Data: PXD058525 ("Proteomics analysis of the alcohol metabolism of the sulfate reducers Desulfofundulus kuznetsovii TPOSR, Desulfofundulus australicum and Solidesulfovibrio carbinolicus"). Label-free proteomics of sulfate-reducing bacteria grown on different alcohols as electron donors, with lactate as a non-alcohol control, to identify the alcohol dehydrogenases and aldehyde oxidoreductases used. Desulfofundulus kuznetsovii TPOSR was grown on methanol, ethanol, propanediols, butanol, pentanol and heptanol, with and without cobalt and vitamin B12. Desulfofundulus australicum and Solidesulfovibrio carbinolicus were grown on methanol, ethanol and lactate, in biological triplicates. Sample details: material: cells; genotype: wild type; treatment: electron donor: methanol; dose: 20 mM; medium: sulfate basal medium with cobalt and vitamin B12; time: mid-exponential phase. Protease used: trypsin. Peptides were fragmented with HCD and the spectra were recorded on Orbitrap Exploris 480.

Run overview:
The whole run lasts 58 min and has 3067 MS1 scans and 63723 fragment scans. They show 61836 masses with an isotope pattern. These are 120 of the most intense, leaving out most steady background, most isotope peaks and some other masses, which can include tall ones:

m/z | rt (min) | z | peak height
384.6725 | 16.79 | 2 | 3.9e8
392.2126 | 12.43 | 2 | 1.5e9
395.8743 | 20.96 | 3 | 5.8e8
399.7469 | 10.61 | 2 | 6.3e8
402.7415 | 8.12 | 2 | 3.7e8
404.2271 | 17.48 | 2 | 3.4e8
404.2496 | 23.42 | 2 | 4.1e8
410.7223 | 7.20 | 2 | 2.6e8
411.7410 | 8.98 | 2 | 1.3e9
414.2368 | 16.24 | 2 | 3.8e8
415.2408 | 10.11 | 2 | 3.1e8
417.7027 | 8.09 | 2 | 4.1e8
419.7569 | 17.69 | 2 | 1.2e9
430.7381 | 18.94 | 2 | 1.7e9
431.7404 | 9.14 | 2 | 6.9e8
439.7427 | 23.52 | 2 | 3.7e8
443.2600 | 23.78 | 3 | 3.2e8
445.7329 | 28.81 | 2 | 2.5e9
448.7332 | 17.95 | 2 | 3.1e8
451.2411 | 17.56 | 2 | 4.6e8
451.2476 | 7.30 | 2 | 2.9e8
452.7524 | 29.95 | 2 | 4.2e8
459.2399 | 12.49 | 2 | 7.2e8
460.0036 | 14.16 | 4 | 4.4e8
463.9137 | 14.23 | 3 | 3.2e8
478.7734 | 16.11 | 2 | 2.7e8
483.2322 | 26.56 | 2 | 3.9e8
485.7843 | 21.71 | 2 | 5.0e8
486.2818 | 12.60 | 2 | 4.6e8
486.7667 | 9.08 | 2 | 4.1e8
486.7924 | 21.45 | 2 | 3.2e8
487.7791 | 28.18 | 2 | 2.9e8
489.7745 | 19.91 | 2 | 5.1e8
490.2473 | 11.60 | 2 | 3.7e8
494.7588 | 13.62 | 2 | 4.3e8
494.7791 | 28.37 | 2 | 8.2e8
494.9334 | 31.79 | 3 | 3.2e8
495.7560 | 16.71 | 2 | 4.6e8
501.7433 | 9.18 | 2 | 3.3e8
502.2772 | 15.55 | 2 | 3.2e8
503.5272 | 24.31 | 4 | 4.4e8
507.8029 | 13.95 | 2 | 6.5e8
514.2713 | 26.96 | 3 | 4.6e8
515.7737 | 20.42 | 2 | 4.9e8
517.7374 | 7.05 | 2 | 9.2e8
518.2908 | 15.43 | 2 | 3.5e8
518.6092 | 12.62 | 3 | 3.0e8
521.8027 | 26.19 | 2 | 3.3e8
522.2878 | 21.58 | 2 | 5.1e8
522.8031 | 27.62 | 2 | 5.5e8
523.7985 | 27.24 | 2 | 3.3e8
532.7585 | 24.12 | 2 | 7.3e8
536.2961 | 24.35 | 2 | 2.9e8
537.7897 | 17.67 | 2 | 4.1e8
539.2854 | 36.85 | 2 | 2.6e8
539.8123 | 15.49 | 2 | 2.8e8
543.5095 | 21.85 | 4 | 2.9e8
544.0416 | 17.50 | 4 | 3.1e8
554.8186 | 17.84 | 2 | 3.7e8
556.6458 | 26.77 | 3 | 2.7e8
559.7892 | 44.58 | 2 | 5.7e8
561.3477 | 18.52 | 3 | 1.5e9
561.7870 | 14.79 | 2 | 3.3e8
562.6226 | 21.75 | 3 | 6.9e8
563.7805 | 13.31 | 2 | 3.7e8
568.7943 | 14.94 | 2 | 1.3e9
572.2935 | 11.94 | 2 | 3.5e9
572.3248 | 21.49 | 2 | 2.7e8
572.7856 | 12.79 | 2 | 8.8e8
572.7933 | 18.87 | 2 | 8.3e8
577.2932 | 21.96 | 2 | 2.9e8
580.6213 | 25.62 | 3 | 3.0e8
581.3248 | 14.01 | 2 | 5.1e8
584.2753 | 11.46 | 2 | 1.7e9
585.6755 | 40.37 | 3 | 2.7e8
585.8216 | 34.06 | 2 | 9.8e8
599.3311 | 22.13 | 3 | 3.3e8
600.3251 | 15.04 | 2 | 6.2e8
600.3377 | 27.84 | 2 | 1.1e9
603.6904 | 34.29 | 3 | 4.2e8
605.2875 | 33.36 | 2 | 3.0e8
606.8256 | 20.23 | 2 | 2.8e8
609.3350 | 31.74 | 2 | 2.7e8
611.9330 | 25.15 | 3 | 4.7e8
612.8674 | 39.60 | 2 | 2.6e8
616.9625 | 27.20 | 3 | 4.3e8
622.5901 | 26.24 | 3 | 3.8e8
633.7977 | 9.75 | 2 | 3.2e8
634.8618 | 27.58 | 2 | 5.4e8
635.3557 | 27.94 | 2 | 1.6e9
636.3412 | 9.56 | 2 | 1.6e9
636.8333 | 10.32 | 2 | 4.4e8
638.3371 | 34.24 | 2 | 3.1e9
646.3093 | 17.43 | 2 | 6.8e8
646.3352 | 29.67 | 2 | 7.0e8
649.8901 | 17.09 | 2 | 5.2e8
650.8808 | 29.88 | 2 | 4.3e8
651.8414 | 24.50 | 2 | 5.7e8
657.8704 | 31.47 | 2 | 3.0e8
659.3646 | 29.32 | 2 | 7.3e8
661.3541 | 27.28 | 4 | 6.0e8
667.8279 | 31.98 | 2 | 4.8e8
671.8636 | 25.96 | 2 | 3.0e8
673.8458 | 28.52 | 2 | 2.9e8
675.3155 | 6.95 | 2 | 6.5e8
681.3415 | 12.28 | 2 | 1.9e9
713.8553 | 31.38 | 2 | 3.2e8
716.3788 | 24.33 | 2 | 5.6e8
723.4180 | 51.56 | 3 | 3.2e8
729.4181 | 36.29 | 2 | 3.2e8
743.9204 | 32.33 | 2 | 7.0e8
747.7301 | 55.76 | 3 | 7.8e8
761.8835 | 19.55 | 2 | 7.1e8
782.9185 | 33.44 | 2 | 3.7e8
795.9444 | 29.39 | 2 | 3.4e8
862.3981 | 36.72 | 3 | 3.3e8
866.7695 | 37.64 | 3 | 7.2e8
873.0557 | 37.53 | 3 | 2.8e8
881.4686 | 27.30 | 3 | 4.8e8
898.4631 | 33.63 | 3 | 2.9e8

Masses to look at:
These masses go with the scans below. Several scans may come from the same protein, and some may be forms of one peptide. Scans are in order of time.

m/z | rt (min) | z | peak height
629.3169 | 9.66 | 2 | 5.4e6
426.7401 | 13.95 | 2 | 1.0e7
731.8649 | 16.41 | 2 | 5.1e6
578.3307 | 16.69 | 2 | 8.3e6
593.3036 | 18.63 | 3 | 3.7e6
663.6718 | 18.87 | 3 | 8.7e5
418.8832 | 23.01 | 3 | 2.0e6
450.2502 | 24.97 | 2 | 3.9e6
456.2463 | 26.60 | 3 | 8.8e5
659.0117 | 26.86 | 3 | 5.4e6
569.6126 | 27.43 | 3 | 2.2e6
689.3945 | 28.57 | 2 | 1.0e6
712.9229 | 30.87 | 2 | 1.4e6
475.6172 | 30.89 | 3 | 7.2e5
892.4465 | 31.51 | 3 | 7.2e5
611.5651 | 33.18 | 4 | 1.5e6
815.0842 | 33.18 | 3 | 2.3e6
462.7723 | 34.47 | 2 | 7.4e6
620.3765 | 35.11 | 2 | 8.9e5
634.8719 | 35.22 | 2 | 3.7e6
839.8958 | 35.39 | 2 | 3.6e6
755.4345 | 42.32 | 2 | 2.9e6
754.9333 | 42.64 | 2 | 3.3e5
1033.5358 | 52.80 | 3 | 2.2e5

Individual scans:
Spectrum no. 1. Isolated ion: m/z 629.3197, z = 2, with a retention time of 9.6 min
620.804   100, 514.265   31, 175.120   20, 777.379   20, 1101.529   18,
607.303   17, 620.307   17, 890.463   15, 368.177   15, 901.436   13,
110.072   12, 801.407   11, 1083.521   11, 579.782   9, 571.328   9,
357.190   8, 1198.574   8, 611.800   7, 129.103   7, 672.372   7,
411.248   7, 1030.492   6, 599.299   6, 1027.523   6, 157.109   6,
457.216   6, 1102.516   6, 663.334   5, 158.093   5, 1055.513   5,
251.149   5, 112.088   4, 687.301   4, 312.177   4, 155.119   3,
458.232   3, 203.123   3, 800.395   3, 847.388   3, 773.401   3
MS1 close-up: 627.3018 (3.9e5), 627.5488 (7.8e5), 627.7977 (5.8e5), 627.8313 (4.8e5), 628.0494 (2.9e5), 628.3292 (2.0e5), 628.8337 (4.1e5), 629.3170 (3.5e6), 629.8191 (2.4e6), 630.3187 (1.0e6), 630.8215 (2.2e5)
Annotation:
110.072: immonium H
112.088: immonium R-NH3
157.109: y1-H2O
158.093: y1-NH3
175.120: y1
203.123: a2
251.149: int. HL
312.177: y2
368.177: b3
411.248: y3
514.265: y8 2+
579.782: y9 2+
620.804: precursor-NH3 2+
663.334: y5
777.379: y6
847.388: b7
890.463: y7
1027.523: y8
1083.521: b9
Best match: VMHLNHDVHR (confident, 99%)
From: Flagellar synthesis regulator FleN (C3Y92_11515, A0A4P6HMG4, Solidesulfovibrio carbinolicus)

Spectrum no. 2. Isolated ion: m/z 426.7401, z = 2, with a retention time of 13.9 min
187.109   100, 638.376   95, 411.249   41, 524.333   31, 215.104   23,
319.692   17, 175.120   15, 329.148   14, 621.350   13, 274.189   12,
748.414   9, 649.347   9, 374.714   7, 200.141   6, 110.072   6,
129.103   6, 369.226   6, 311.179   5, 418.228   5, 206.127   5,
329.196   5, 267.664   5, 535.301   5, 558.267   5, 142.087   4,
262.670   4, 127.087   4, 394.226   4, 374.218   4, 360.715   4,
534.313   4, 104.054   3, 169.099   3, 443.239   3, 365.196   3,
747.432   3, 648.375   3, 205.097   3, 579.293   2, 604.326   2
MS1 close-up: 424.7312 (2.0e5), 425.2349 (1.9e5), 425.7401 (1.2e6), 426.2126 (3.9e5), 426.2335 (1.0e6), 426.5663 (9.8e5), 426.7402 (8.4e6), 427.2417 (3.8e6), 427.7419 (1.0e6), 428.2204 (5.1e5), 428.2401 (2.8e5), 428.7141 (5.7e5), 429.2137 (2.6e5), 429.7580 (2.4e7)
Annotation:
110.072: immonium H
175.120: y1
187.109: a2
215.104: b2
262.670: y4 2+
274.189: y2
311.179: y5-NH3 2+
319.692: y5 2+
329.148: b3
360.715: y6-NH3 2+
365.196: int. NLH
369.226: y6 2+
394.226: y3-NH3
411.249: y3
418.228: precursor-NH3 2+
524.333: y4
579.293: b5
621.350: y5-NH3
638.376: y5
Best match: DVNLHVR (confident, 99%)
From: Macrolide ABC transporter ATP-binding protein (C3Y92_01710, A0A4P6HI40, Solidesulfovibrio carbinolicus)

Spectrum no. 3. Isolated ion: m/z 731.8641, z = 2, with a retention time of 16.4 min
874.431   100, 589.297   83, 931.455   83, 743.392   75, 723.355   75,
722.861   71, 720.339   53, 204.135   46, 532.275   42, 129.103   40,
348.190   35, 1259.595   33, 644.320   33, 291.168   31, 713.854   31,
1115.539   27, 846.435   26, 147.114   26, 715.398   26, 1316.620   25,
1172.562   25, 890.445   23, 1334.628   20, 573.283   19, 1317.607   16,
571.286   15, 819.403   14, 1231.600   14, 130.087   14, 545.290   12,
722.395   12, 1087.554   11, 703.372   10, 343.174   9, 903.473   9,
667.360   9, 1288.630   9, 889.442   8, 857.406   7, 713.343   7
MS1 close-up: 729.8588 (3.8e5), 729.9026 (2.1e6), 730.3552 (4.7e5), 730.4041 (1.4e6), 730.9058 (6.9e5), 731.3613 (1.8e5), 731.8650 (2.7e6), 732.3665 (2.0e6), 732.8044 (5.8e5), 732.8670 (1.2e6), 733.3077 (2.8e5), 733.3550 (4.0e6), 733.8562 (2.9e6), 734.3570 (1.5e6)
Annotation:
129.103: y1-H2O
130.087: y1-NH3
147.114: y1
204.135: y2
291.168: y3
343.174: b3
348.190: y4
532.275: y6
545.290: a5
571.286: y7-H2O
573.283: b5
589.297: y7
644.320: b6
715.398: a7
720.339: y8
722.861: precursor-H2O 2+
723.355: precursor-NH3 2+
743.392: b7
819.403: y9
846.435: a8
857.406: b8-NH3
874.431: b8
890.445: y10
931.455: b9
1115.539: b11
1172.562: b12
1231.600: a13
1259.595: b13
1316.620: b14
Best match: RGEMVAVMGPSGSGK (confident, 99%)
From: Macrolide ABC transporter ATP-binding protein (C3Y92_01710, A0A4P6HI40, Solidesulfovibrio carbinolicus)

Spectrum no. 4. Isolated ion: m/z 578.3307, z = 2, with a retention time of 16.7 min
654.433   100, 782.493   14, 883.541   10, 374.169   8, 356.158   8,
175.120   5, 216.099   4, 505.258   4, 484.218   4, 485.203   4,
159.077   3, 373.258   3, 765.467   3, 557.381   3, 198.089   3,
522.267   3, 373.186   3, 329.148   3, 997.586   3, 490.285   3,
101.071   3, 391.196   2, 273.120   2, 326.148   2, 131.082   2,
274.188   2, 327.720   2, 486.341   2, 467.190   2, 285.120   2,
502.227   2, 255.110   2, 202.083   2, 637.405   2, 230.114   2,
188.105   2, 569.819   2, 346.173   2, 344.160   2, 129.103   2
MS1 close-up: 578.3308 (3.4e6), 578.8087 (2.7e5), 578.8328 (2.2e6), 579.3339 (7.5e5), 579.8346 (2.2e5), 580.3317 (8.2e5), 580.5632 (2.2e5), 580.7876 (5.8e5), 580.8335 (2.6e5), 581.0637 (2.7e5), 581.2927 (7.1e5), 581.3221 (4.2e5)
Annotation:
101.071: immonium Q
131.082: a2
159.077: b2
175.120: y1
188.105: int. NT-CO
198.089: int. NT-H2O
202.083: int. SN
216.099: int. NT
230.114: int. TQ
255.110: b3-H2O
273.120: b3
274.188: y2
326.148: int. NTQ-H2O
327.720: y6 2+
344.160: int. NTQ
346.173: a4
356.158: b4-H2O
373.258: y3
374.169: b4
484.218: b5-H2O
485.203: b5-NH3
486.341: y4
490.285: y9-H2O 2+
502.227: b5
557.381: y5
569.819: precursor-NH3 2+
637.405: y6-NH3
654.433: y6
765.467: y7-NH3
782.493: y7
883.541: y8
997.586: y9
Best match: ASNTQPALVVR (confident, 99%)
From: Phosphomannomutase (C3Y92_12555, A0A4P6HLJ6, Solidesulfovibrio carbinolicus)

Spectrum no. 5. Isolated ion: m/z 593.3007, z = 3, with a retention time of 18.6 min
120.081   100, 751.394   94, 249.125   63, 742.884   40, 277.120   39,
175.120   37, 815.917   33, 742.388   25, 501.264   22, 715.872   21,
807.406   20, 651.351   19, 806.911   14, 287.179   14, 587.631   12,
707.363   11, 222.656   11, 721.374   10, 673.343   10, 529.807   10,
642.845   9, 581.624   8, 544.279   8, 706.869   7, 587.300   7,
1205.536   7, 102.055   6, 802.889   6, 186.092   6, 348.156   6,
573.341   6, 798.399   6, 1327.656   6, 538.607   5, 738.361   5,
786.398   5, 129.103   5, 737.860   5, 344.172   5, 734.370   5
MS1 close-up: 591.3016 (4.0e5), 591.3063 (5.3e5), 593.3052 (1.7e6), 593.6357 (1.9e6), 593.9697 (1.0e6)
Annotation:
102.055: immonium E
120.081: immonium F
175.120: y1
222.656: y3 2+
249.125: a2
277.120: b2
287.179: y4 2+
348.156: b3
501.264: y12 3+
529.807: y8 2+
544.279: y13 3+
573.341: y4
587.300: precursor-H2O 3+
587.631: precursor-NH3 3+
642.845: y10-NH3 2+
651.351: y10 2+
706.869: y11-H2O 2+
707.363: y11-NH3 2+
715.872: y11 2+
742.388: y12-H2O 2+
742.884: y12-NH3 2+
751.394: y12 2+
806.911: y13-H2O 2+
807.406: y13-NH3 2+
815.917: y13 2+
1205.536: b10
Best match: FEAENETRLDEIRR (confident, 99%)
From: Phosphomannomutase (C3Y92_12555, A0A4P6HLJ6, Solidesulfovibrio carbinolicus)

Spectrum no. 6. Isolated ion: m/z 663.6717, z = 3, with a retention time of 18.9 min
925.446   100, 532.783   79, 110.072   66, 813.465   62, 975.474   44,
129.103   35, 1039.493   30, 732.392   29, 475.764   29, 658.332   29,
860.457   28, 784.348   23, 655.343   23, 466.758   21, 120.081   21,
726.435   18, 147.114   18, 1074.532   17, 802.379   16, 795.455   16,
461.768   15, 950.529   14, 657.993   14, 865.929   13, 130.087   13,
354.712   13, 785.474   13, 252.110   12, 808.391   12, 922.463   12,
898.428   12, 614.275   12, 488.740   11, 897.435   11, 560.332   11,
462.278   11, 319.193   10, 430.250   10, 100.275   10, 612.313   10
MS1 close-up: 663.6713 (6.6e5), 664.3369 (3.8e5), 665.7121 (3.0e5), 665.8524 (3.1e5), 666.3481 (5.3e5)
Annotation:
110.072: immonium H
120.081: immonium F
129.103: y1-H2O
130.087: y1-NH3
147.114: y1
252.110: int. HN
319.193: b7-H2O 2+
354.712: b8-H2O 2+
466.758: b10-H2O 2+
475.764: b10 2+
532.783: b11 2+
612.313: y5
657.993: precursor-NH3 3+
658.332: precursor-NH3 3+ isotope
726.435: b8
785.474: a9
795.455: b9-H2O
808.391: y15-H2O 2+
813.465: b9
925.446: y8
950.529: b10
1039.493: y9
Best match: RAGAVVTASHNPSEFNGFK (fairly confident, 90%)
From: Phosphomannomutase (C3Y92_12555, A0A4P6HLJ6, Solidesulfovibrio carbinolicus)

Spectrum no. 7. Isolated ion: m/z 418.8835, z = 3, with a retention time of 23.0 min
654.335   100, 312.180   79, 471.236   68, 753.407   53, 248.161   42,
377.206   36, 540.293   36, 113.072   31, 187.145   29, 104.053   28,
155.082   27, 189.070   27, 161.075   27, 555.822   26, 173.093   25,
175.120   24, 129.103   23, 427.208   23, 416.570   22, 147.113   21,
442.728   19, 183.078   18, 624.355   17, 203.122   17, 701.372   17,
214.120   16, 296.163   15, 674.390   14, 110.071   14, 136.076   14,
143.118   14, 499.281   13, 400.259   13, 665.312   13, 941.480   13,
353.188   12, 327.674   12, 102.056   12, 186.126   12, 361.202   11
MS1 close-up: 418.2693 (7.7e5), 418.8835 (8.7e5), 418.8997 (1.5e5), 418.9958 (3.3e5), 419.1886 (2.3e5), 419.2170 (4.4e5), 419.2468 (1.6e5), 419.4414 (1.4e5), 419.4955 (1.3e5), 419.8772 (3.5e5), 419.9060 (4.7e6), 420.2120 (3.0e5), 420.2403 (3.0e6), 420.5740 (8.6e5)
Annotation:
102.056: a1
104.053: immonium M
110.071: immonium H
161.075: int. GM-CO
173.093: a2
175.120: y1
183.078: b2-H2O
186.126: int. VN-CO
189.070: int. GM
214.120: int. VN
296.163: b3-H2O
312.180: y2
327.674: y5 2+
353.188: b4-H2O
377.206: y6 2+
427.208: y3
442.728: y7 2+
471.236: y8 2+
540.293: y4
654.335: y5
753.407: y6
Best match: EALGMVNLDHR (confident, 99%)
From: Macrolide ABC transporter ATP-binding protein (C3Y92_01710, A0A4P6HI40, Solidesulfovibrio carbinolicus)

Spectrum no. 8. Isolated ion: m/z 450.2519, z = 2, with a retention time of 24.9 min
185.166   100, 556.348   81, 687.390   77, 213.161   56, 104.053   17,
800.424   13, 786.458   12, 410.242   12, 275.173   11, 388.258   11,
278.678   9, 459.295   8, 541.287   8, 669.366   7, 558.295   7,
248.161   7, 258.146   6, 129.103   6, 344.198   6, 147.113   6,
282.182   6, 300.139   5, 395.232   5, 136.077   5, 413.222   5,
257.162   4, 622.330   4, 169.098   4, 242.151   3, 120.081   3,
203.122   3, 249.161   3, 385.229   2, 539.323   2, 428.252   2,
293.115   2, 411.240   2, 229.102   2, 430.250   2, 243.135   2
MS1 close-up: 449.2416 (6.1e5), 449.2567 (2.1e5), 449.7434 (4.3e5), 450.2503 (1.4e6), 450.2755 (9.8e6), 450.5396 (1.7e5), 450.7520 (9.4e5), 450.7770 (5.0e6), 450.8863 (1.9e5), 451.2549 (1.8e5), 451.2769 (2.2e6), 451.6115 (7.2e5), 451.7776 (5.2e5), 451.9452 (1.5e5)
Annotation:
120.081: immonium F
129.103: y1-H2O
136.077: immonium Y
147.113: y1
185.166: a2
213.161: b2
248.161: y2
395.232: y3
558.295: y4
800.424: y6
Best match: VLEYFTK (confident, 99%)
From: Macrolide ABC transporter ATP-binding protein (C3Y92_01710, A0A4P6HI40, Solidesulfovibrio carbinolicus)
Looks chimeric with: LVMPALQK [z=2] - y2 275.173, y3 388.258, y4 459.295, y5 556.348, y6 687.390, y7 786.458

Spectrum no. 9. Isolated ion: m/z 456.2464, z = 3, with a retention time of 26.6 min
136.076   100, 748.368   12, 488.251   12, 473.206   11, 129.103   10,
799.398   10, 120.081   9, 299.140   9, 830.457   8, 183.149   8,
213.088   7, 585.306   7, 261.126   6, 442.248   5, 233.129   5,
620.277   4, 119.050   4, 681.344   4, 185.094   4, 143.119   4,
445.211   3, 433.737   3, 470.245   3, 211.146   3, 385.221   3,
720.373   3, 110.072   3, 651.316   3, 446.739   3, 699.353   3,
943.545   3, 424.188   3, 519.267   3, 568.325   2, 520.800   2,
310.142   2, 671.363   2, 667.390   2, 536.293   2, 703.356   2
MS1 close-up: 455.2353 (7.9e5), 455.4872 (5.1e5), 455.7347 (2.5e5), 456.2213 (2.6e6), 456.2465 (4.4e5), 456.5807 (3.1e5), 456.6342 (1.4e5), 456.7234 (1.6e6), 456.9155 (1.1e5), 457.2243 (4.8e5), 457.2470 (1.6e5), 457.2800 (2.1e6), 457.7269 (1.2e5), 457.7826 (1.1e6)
Annotation:
110.072: immonium H
129.103: y1-H2O
136.076: immonium Y
183.149: int. PI-CO
211.146: int. PI
233.129: int. YP-CO
261.126: int. YP
299.140: a2
424.188: b3
519.267: b4-H2O
520.800: y9 2+
568.325: y5
667.390: y6
799.398: b6
830.457: y7
943.545: y8
Best match: YYPIYVNLHGK (confident, 99%)
From: precorrin-2 dehydrogenase (C3Y92_13355, A0A4P6HM96, Solidesulfovibrio carbinolicus)

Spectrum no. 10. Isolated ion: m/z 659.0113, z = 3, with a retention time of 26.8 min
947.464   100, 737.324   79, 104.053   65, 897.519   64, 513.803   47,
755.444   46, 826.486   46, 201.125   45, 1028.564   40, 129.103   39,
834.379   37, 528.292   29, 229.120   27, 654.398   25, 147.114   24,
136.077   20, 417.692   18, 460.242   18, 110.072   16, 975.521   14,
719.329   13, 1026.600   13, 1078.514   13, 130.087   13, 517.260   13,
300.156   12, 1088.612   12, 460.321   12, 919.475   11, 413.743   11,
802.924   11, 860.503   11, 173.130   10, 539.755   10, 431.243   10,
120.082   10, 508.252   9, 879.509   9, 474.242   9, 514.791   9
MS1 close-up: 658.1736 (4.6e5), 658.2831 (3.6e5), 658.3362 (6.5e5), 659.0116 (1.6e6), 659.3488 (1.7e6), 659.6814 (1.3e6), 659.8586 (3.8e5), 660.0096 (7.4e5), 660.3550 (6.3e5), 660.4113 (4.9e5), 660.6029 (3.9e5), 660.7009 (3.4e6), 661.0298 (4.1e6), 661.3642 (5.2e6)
Annotation:
104.053: immonium M
110.072: immonium H
129.103: y1-H2O
130.087: y1-NH3
147.114: y1
201.125: a2
229.120: b2
300.156: b3
413.743: y8 2+
417.692: b9 2+
460.321: y4
474.242: b10 2+
508.252: b5
514.791: y10 2+
539.755: b11 2+
654.398: y6
737.324: b8
755.444: y7
802.924: y16 2+
826.486: y8
834.379: b9
879.509: y9-H2O
897.519: y9
919.475: a10
947.464: b10
1028.564: y10
1078.514: b11
Best match: DIAAHGGDPLMAATGHSLIK (confident, 99%)
From: Phosphomannomutase (C3Y92_12555, A0A4P6HLJ6, Solidesulfovibrio carbinolicus)

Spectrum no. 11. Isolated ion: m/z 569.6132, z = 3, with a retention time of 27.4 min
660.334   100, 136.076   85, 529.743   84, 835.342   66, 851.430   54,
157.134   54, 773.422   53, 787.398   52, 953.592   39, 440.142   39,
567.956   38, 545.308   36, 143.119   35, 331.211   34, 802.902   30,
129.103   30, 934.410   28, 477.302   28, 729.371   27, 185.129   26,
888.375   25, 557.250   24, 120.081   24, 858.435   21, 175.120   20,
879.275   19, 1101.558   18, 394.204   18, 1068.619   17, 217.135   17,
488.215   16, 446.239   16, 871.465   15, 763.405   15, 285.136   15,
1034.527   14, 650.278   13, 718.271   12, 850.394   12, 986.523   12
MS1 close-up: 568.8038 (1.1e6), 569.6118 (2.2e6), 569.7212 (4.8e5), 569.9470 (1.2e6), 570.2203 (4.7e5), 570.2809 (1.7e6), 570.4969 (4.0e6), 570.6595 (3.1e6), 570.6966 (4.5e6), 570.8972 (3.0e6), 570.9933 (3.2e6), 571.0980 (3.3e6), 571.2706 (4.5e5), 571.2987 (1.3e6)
Annotation:
120.081: immonium F
136.076: immonium Y
175.120: y1
285.136: b2
331.211: y3
446.239: y4
545.308: y5
557.250: b5
660.334: y6
773.422: y7
835.342: b7
934.410: b8
Best match: HFTNGYDVIDVDGVR (confident, 99%)
From: Phosphomannomutase (C3Y92_12555, A0A4P6HLJ6, Solidesulfovibrio carbinolicus)

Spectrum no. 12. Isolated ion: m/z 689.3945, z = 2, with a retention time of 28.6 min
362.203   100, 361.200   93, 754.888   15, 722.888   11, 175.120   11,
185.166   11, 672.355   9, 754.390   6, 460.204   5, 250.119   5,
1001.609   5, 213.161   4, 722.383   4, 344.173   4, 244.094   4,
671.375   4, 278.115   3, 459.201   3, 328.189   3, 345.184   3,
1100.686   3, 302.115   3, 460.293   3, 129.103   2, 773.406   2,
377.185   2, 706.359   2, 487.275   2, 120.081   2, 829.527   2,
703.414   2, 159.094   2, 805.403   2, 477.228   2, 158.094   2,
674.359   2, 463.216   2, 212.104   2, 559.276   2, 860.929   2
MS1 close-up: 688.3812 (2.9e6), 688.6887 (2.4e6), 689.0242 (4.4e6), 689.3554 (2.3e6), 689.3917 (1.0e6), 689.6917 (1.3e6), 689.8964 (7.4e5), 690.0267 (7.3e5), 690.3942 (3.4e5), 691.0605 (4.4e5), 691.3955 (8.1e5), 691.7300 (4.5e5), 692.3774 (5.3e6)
Annotation:
129.103: y1-H2O
250.119: a2
278.115: b2
377.185: b3
805.403: b8
829.527: y8
1001.609: y10
1100.686: y11
Best match: NYVTAAGQITVLK (fairly confident, 90%)
From: Macrolide ABC transporter ATP-binding protein (C3Y92_01710, A0A4P6HI40, Solidesulfovibrio carbinolicus)

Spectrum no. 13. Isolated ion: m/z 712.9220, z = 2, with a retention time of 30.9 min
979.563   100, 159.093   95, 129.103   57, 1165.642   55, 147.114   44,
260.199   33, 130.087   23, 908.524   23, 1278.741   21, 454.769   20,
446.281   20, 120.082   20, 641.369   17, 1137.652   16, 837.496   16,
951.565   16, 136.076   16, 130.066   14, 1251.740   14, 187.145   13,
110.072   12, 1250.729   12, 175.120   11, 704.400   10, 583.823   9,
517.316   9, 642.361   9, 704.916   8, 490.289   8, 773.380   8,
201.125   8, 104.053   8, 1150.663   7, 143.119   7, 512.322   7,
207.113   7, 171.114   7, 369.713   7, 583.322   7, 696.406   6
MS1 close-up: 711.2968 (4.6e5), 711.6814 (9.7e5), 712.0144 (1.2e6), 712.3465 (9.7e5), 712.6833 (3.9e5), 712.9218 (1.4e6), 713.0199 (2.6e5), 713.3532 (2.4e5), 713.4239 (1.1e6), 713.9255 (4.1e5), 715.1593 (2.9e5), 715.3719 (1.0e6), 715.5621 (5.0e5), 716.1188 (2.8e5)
Annotation:
129.103: y1-H2O
130.087: y1-NH3
143.119: int. VA-CO
147.114: y1
159.093: immonium W
171.114: int. VA
260.199: y2
369.713: b6 2+
446.281: y3
454.769: b8 2+
490.289: b9 2+
512.322: b4
517.316: y4
583.322: b10 2+
583.823: b10 2+ isotope
641.369: b5
704.400: precursor-NH3 2+
837.496: b7
908.524: b8
951.565: a9
979.563: b9
1137.652: y10-H2O
1165.642: b10
1250.729: y11-H2O
1251.740: y11-H2O isotope
1278.741: b11
Best match: RLIEEPVAAWIK (confident, 99%)
From: Phosphomannomutase (C3Y92_12555, A0A4P6HLJ6, Solidesulfovibrio carbinolicus)

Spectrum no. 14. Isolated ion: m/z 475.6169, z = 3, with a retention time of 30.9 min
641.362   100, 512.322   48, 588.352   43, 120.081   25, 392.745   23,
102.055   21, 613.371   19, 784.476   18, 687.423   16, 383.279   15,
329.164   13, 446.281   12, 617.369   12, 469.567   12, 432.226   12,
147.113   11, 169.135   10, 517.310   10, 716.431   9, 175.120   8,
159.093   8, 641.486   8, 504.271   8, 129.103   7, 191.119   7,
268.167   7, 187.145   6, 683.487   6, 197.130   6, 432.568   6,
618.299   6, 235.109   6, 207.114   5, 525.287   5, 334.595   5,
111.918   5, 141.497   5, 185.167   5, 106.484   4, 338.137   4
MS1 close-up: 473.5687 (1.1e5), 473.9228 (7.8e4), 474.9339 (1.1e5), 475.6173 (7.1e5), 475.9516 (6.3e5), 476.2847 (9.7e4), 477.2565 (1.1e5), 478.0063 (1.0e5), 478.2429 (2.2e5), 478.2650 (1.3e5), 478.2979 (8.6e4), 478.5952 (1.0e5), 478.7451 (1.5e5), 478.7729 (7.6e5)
The same neutral mass as scan 13, at another charge and at about the same time. Shared peaks include that scan's b4, b5, y1, y3 and y4.
Annotation:
102.055: immonium E
129.103: y1-H2O
147.113: y1
159.093: immonium W
169.135: int. PV-CO
197.130: int. PV
268.167: int. PVA
329.164: int. AAW
383.279: b3
392.745: y7 2+
446.281: y3
512.322: b4
517.310: y4
525.287: int. PVAAW
588.352: y5
613.371: a5
641.362: b5
687.423: y6
784.476: y7
Best match: RLIEEPVAAWIK (confident, 99%)
From: Phosphomannomutase (C3Y92_12555, A0A4P6HLJ6, Solidesulfovibrio carbinolicus)

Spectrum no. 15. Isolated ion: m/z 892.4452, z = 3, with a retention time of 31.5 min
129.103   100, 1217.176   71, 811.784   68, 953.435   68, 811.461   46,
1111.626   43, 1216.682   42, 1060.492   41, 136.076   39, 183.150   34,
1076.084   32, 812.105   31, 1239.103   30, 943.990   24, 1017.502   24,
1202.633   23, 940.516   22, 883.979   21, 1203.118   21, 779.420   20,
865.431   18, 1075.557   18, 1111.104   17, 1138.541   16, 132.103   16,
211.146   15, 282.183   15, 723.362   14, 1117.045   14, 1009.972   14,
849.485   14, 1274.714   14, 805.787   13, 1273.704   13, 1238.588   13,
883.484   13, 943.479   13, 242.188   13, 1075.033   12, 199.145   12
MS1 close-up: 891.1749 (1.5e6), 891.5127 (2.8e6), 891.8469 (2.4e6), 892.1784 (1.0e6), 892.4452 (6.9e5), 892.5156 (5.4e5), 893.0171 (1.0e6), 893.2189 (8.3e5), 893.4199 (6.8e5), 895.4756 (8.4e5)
Annotation:
199.145: b2
242.188: a3
865.431: y17 2+
943.479: y19 2+
1138.541: y23 2+
1238.588: y25 2+
Best match: VVAEGADFGVGLDGDADRIGVVDNTGR picked at isotope +1 (tentative, 60%)
From: Phosphomannomutase (C3Y92_12555, A0A4P6HLJ6, Solidesulfovibrio carbinolicus), if the peptide is right

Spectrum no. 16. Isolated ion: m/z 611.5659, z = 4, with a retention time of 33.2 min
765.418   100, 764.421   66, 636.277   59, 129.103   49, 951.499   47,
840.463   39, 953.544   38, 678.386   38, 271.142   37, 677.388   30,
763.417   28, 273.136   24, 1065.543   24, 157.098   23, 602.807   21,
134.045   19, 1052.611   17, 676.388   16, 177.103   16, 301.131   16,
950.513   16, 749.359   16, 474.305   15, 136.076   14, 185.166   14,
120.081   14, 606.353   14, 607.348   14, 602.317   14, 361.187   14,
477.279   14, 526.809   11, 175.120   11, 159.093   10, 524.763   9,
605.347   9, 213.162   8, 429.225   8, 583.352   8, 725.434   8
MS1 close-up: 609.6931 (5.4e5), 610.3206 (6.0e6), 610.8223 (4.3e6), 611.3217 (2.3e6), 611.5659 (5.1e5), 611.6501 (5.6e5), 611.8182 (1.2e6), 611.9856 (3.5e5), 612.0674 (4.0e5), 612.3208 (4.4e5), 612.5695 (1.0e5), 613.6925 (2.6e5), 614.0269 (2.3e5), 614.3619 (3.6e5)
Annotation:
129.103: y1-H2O
136.076: immonium Y
477.279: y8 2+
526.809: y9 2+
583.352: y10 2+
636.277: b5
725.434: y6
749.359: b6
840.463: y7
953.544: y8
1052.611: y9
Best match: SNRYDINDDNALVIDINHLTK (fairly confident, 90%)
From: Macrolide ABC transporter ATP-binding protein (C3Y92_01710, A0A4P6HI40, Solidesulfovibrio carbinolicus)
Looks chimeric with: GVNWSAMSVIR [z=2] - b2 157.098, y1 175.120, b3 271.142, y4 474.305, y5 605.347, y6 676.388, y7 763.417

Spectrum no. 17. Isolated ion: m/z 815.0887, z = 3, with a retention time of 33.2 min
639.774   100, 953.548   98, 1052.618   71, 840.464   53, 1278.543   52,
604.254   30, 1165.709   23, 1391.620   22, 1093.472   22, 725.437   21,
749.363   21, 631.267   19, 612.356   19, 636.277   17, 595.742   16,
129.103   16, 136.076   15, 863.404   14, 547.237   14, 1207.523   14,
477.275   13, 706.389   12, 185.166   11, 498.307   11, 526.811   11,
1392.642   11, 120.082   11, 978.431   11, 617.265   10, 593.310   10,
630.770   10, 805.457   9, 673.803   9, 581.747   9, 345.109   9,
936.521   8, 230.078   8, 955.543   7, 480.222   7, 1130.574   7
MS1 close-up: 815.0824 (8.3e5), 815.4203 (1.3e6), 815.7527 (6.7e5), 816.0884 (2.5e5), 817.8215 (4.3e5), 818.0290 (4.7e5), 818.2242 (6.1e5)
The same neutral mass as scan 16, in a different charge state and at about the same time. Recurring here: that scan's b5, b6, y6, y7, y8, y8 2+, y9 and y9 2+.
Annotation:
129.103: y1-H2O
136.076: immonium Y
230.078: int. ND
345.109: int. NDD
477.275: y8 2+
480.222: int. DINH
498.307: y4
526.811: y9 2+
547.237: b9 2+
595.742: b10-NH3 2+
604.254: b10 2+
612.356: y5
630.770: b11-H2O 2+
631.267: b11-NH3 2+
636.277: b5
639.774: b11 2+
725.437: y6
749.363: b6
840.464: y7
863.404: b7
936.521: y8-NH3
953.548: y8
978.431: b8
1052.618: y9
1093.472: b9
1165.709: y10
1207.523: b10
1278.543: b11
1391.620: b12
Best match: SNRYDINDDNALVIDINHLTK (confident, 99%)
From: Macrolide ABC transporter ATP-binding protein (C3Y92_01710, A0A4P6HI40, Solidesulfovibrio carbinolicus)

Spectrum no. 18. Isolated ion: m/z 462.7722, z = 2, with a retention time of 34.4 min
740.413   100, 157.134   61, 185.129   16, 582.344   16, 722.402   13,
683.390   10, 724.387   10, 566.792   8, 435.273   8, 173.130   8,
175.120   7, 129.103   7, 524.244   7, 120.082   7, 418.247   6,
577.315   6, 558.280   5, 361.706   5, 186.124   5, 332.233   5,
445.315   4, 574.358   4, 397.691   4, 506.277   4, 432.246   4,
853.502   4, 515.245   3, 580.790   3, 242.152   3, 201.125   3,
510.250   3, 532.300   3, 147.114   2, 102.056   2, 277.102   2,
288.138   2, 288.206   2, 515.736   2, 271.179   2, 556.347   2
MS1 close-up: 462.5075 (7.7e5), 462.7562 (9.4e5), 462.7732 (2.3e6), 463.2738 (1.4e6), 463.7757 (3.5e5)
Annotation:
120.082: immonium F
157.134: a2
175.120: y1
185.129: b2
242.152: b3
271.179: y2-NH3
288.206: y2
361.706: y6-H2O 2+
418.247: y3-NH3
435.273: y3
582.344: y4
683.390: y5
722.402: y6-H2O
740.413: y6
853.502: y7
Best match: ALGTFFLR (confident, 99%)
From: Phosphomannomutase (C3Y92_12555, A0A4P6HLJ6, Solidesulfovibrio carbinolicus)

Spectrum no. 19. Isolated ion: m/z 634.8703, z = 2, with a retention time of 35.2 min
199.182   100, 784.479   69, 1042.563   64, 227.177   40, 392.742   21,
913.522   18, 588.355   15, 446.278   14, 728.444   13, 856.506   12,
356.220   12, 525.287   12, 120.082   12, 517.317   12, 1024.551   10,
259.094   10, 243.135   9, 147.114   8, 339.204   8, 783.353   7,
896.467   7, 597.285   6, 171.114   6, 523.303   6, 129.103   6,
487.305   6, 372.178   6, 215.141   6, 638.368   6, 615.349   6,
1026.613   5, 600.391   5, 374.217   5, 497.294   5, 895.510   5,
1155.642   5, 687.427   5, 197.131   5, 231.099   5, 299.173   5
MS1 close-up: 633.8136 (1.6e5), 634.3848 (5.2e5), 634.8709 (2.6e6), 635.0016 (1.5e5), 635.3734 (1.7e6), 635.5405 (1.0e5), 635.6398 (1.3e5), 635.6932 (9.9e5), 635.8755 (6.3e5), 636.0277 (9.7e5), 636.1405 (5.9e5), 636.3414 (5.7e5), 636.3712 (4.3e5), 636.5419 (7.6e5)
Compared with scan 14, this peptide measures about 156.10 Da lighter. Recurring here: that scan's y1, y3, y4, y5, y6, y7 and y7 2+. Shifted by that mass: scan 14's b3 to 227.177 (b2 here), b4 to 356.220 (b3 here).
Annotation:
129.103: y1-H2O
147.114: y1
197.131: int. PV
199.182: a2
215.141: int. IE-CO
227.177: b2
231.099: int. EE-CO
243.135: int. IE
259.094: int. EE
339.204: int. PVAA
356.220: b3
372.178: int. IEE
392.742: y7 2+
446.278: y3
517.317: y4
525.287: int. PVAAW
588.355: y5
638.368: int. PVAAWI
687.427: y6
784.479: y7
895.510: y8-H2O
913.522: y8
1024.551: y9-H2O
1042.563: y9
1155.642: y10
Best match: LIEEPVAAWIK (confident, 99%)
From: Phosphomannomutase (C3Y92_12555, A0A4P6HLJ6, Solidesulfovibrio carbinolicus)
Looks chimeric with: LGAGLQQLLAGAR [z=2] - b2 171.114, b4 299.173, y4 374.217, y5 487.305, y6 600.391, y7 728.444, y8 856.506, y10 1026.613

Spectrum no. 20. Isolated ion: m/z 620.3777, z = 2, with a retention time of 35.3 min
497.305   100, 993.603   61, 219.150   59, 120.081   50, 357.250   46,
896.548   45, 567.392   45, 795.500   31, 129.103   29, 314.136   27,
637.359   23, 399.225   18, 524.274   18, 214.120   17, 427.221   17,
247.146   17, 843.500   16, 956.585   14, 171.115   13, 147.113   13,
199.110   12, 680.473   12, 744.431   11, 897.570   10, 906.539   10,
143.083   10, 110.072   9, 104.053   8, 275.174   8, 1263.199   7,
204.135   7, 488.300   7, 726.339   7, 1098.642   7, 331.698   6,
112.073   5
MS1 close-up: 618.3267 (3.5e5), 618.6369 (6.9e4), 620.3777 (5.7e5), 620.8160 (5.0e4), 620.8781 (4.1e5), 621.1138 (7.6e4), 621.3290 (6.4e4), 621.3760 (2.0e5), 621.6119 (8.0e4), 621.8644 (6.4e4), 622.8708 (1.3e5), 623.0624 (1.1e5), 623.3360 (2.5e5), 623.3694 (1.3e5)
Annotation:
120.081: immonium F
129.103: y1-H2O
147.113: y1
171.115: int. PT-CO
199.110: int. PT
219.150: a2
247.146: b2
314.136: int. PTD
357.250: y3
427.221: int. PTDI
488.300: y9-H2O 2+
497.305: y9 2+
524.274: int. PTDIP
567.392: y5
637.359: int. PTDIPI
680.473: y6
795.500: y7
896.548: y8
993.603: y9
Best match: FVPTDIPIPLK (confident, 99%)
From: Type III pantothenate kinase (coaX, A0A4P6HQP7, Solidesulfovibrio carbinolicus)

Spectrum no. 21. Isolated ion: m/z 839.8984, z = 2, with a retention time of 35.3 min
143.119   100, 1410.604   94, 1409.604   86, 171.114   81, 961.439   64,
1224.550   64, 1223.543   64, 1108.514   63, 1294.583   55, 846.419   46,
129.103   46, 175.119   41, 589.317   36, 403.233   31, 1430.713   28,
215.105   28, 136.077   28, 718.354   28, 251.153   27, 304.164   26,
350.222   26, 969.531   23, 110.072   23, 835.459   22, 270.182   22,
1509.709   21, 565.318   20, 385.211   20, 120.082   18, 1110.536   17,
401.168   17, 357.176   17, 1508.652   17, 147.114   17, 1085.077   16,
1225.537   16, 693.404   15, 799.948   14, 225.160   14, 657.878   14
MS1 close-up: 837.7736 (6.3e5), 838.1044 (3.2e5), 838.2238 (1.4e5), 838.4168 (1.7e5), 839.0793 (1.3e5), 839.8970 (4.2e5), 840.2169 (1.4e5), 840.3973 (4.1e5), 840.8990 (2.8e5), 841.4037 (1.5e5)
Annotation:
120.082: immonium F
143.119: a2
171.114: b2
175.119: y1
215.105: int. VD
270.182: b3
304.164: y2
385.211: b4
401.168: int. VDAD
403.233: y3
589.317: y4
718.354: b7
846.419: y6
961.439: b9
1108.514: y8
1223.543: y9
1224.550: y9 isotope
1294.583: y10
1409.604: y11
1410.604: y11 isotope
1508.652: y12
Best match: GIVDADFDQEWVER (confident, 99%)
From: Phosphomannomutase (C3Y92_12555, A0A4P6HLJ6, Solidesulfovibrio carbinolicus)

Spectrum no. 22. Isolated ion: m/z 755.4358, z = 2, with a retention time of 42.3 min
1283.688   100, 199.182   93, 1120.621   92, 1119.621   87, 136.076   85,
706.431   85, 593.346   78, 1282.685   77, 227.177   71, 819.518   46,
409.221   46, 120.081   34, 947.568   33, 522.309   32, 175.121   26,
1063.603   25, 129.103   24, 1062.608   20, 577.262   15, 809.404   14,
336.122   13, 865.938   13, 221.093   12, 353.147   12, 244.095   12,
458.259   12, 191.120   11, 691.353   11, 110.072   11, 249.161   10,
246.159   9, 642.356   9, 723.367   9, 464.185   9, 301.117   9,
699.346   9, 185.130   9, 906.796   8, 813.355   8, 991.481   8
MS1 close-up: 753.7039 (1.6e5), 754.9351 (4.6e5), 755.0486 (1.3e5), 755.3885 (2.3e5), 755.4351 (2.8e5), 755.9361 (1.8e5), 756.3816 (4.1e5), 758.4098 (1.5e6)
Annotation:
136.076: immonium Y
175.121: y1
185.130: int. LA
199.182: a2
221.093: int. YG
227.177: b2
244.095: int. DQ
246.159: y2
301.117: int. GDQ
336.122: int. YGD
409.221: y3
464.185: int. YGDQ
522.309: y4
593.346: y5
706.431: y6
819.518: y7
947.568: y8
1062.608: y9
1063.603: y9 isotope
1119.621: y10
1120.621: y10 isotope
1282.685: y11
1283.688: y11 isotope
Best match: LLYGDQLLAIYAR picked at isotope +1 (confident, 99%)
From: Phosphomannomutase (C3Y92_12555, A0A4P6HLJ6, Solidesulfovibrio carbinolicus)

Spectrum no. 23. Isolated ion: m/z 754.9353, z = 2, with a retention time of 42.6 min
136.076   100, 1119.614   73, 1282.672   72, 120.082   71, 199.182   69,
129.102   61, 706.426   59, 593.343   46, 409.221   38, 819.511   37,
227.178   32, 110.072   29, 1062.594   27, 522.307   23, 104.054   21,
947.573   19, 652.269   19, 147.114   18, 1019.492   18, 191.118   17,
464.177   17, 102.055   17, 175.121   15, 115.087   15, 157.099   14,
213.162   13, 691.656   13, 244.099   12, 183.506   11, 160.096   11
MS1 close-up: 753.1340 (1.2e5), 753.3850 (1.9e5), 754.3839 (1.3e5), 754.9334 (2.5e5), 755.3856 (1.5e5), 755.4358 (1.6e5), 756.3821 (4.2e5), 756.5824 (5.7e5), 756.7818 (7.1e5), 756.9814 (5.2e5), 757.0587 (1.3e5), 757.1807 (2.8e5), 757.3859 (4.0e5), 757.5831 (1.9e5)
Annotation:
136.076: immonium Y
175.121: y1
199.182: a2
227.178: b2
409.221: y3
464.177: int. YGDQ
522.307: y4
593.343: y5
706.426: y6
819.511: y7
947.573: y8
1062.594: y9
1119.614: y10
1282.672: y11
Best match: LLYGDQLLAIYAR (confident, 99%)
From: Phosphomannomutase (C3Y92_12555, A0A4P6HLJ6, Solidesulfovibrio carbinolicus)

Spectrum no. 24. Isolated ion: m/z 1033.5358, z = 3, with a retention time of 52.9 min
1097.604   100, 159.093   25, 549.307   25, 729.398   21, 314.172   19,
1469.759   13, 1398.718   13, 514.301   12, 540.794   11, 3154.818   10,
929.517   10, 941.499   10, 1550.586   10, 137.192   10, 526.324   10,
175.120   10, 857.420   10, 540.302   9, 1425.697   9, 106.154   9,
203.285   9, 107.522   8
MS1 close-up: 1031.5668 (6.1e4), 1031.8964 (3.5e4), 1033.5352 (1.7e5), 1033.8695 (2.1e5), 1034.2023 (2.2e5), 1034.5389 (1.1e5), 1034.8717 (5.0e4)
Annotation:
159.093: immonium W
175.120: y1
314.172: b3
514.301: y4
526.324: b5
540.302: y10-H2O 2+
540.794: y10-NH3 2+
549.307: y10 2+
729.398: y6
857.420: y15 2+
929.517: y8
941.499: b10-H2O
1097.604: y10
1398.718: y12
1469.759: y13
Best match: LAEIVSASSTPLSEMLADWPATVNTPEIR (fairly confident, 90%)
From: Phosphomannomutase (C3Y92_12555, A0A4P6HLJ6, Solidesulfovibrio carbinolicus)

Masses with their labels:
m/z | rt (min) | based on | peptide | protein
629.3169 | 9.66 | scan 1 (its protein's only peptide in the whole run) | VMHLNHDVHR | Flagellar synthesis regulator FleN (A0A4P6HMG4) (rests on one peptide)
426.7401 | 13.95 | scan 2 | DVNLHVR | Macrolide ABC transporter ATP-binding protein (A0A4P6HI40)
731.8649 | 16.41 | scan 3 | RGEMVAVMGPSGSGK | Macrolide ABC transporter ATP-binding protein (A0A4P6HI40)
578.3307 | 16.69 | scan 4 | ASNTQPALVVR | Phosphomannomutase (A0A4P6HLJ6)
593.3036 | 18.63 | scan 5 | FEAENETRLDEIRR | Phosphomannomutase (A0A4P6HLJ6)
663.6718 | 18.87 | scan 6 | RAGAVVTASHNPSEFNGFK | Phosphomannomutase (A0A4P6HLJ6)
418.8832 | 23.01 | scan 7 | EALGMVNLDHR | Macrolide ABC transporter ATP-binding protein (A0A4P6HI40)
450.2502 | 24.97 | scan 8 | VLEYFTK | Macrolide ABC transporter ATP-binding protein (A0A4P6HI40)
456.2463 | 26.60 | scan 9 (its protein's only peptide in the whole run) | YYPIYVNLHGK | precorrin-2 dehydrogenase (A0A4P6HM96) (rests on one peptide)
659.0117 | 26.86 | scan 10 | DIAAHGGDPLMAATGHSLIK | Phosphomannomutase (A0A4P6HLJ6)
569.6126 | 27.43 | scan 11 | HFTNGYDVIDVDGVR | Phosphomannomutase (A0A4P6HLJ6)
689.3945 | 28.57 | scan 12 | NYVTAAGQITVLK | Macrolide ABC transporter ATP-binding protein (A0A4P6HI40)
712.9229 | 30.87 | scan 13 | RLIEEPVAAWIK | Phosphomannomutase (A0A4P6HLJ6)
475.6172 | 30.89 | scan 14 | RLIEEPVAAWIK | Phosphomannomutase (A0A4P6HLJ6)
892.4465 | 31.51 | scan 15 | VVAEGADFGVGLDGDADRIGVVDNTGR picked at isotope +1 (uncertain) | Phosphomannomutase (A0A4P6HLJ6), if the peptide is right
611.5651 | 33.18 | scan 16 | SNRYDINDDNALVIDINHLTK | Macrolide ABC transporter ATP-binding protein (A0A4P6HI40)
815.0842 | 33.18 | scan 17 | SNRYDINDDNALVIDINHLTK | Macrolide ABC transporter ATP-binding protein (A0A4P6HI40)
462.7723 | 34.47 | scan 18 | ALGTFFLR | Phosphomannomutase (A0A4P6HLJ6)
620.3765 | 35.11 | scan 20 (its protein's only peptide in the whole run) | FVPTDIPIPLK | coaX (rests on one peptide)
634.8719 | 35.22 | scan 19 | LIEEPVAAWIK | Phosphomannomutase (A0A4P6HLJ6)
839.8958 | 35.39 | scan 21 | GIVDADFDQEWVER | Phosphomannomutase (A0A4P6HLJ6)
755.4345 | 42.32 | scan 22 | LLYGDQLLAIYAR picked at isotope +1 | Phosphomannomutase (A0A4P6HLJ6)
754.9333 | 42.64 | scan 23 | LLYGDQLLAIYAR | Phosphomannomutase (A0A4P6HLJ6)
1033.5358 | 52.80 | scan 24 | LAEIVSASSTPLSEMLADWPATVNTPEIR | Phosphomannomutase (A0A4P6HLJ6)

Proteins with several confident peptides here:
- Scans 2, 3, 7, 8, 12, 16 and 17: 6 peptides of Macrolide ABC transporter ATP-binding protein (C3Y92_01710, A0A4P6HI40, Solidesulfovibrio carbinolicus). These scans cover residues 2-57, 137-147 and 193-199 of its 234 residues.
- Scans 4, 5, 6, 10, 11, 13, 14, 18, 19, 21, 22, 23 and 24: 11 peptides of Phosphomannomutase (C3Y92_12555, A0A4P6HLJ6, Solidesulfovibrio carbinolicus). These scans cover residues 16-29, 33-40, 95-113, 252-264, 288-307, 344-372, 390-404 and 416-451 of its 454 residues. Scan 15 may belong here too.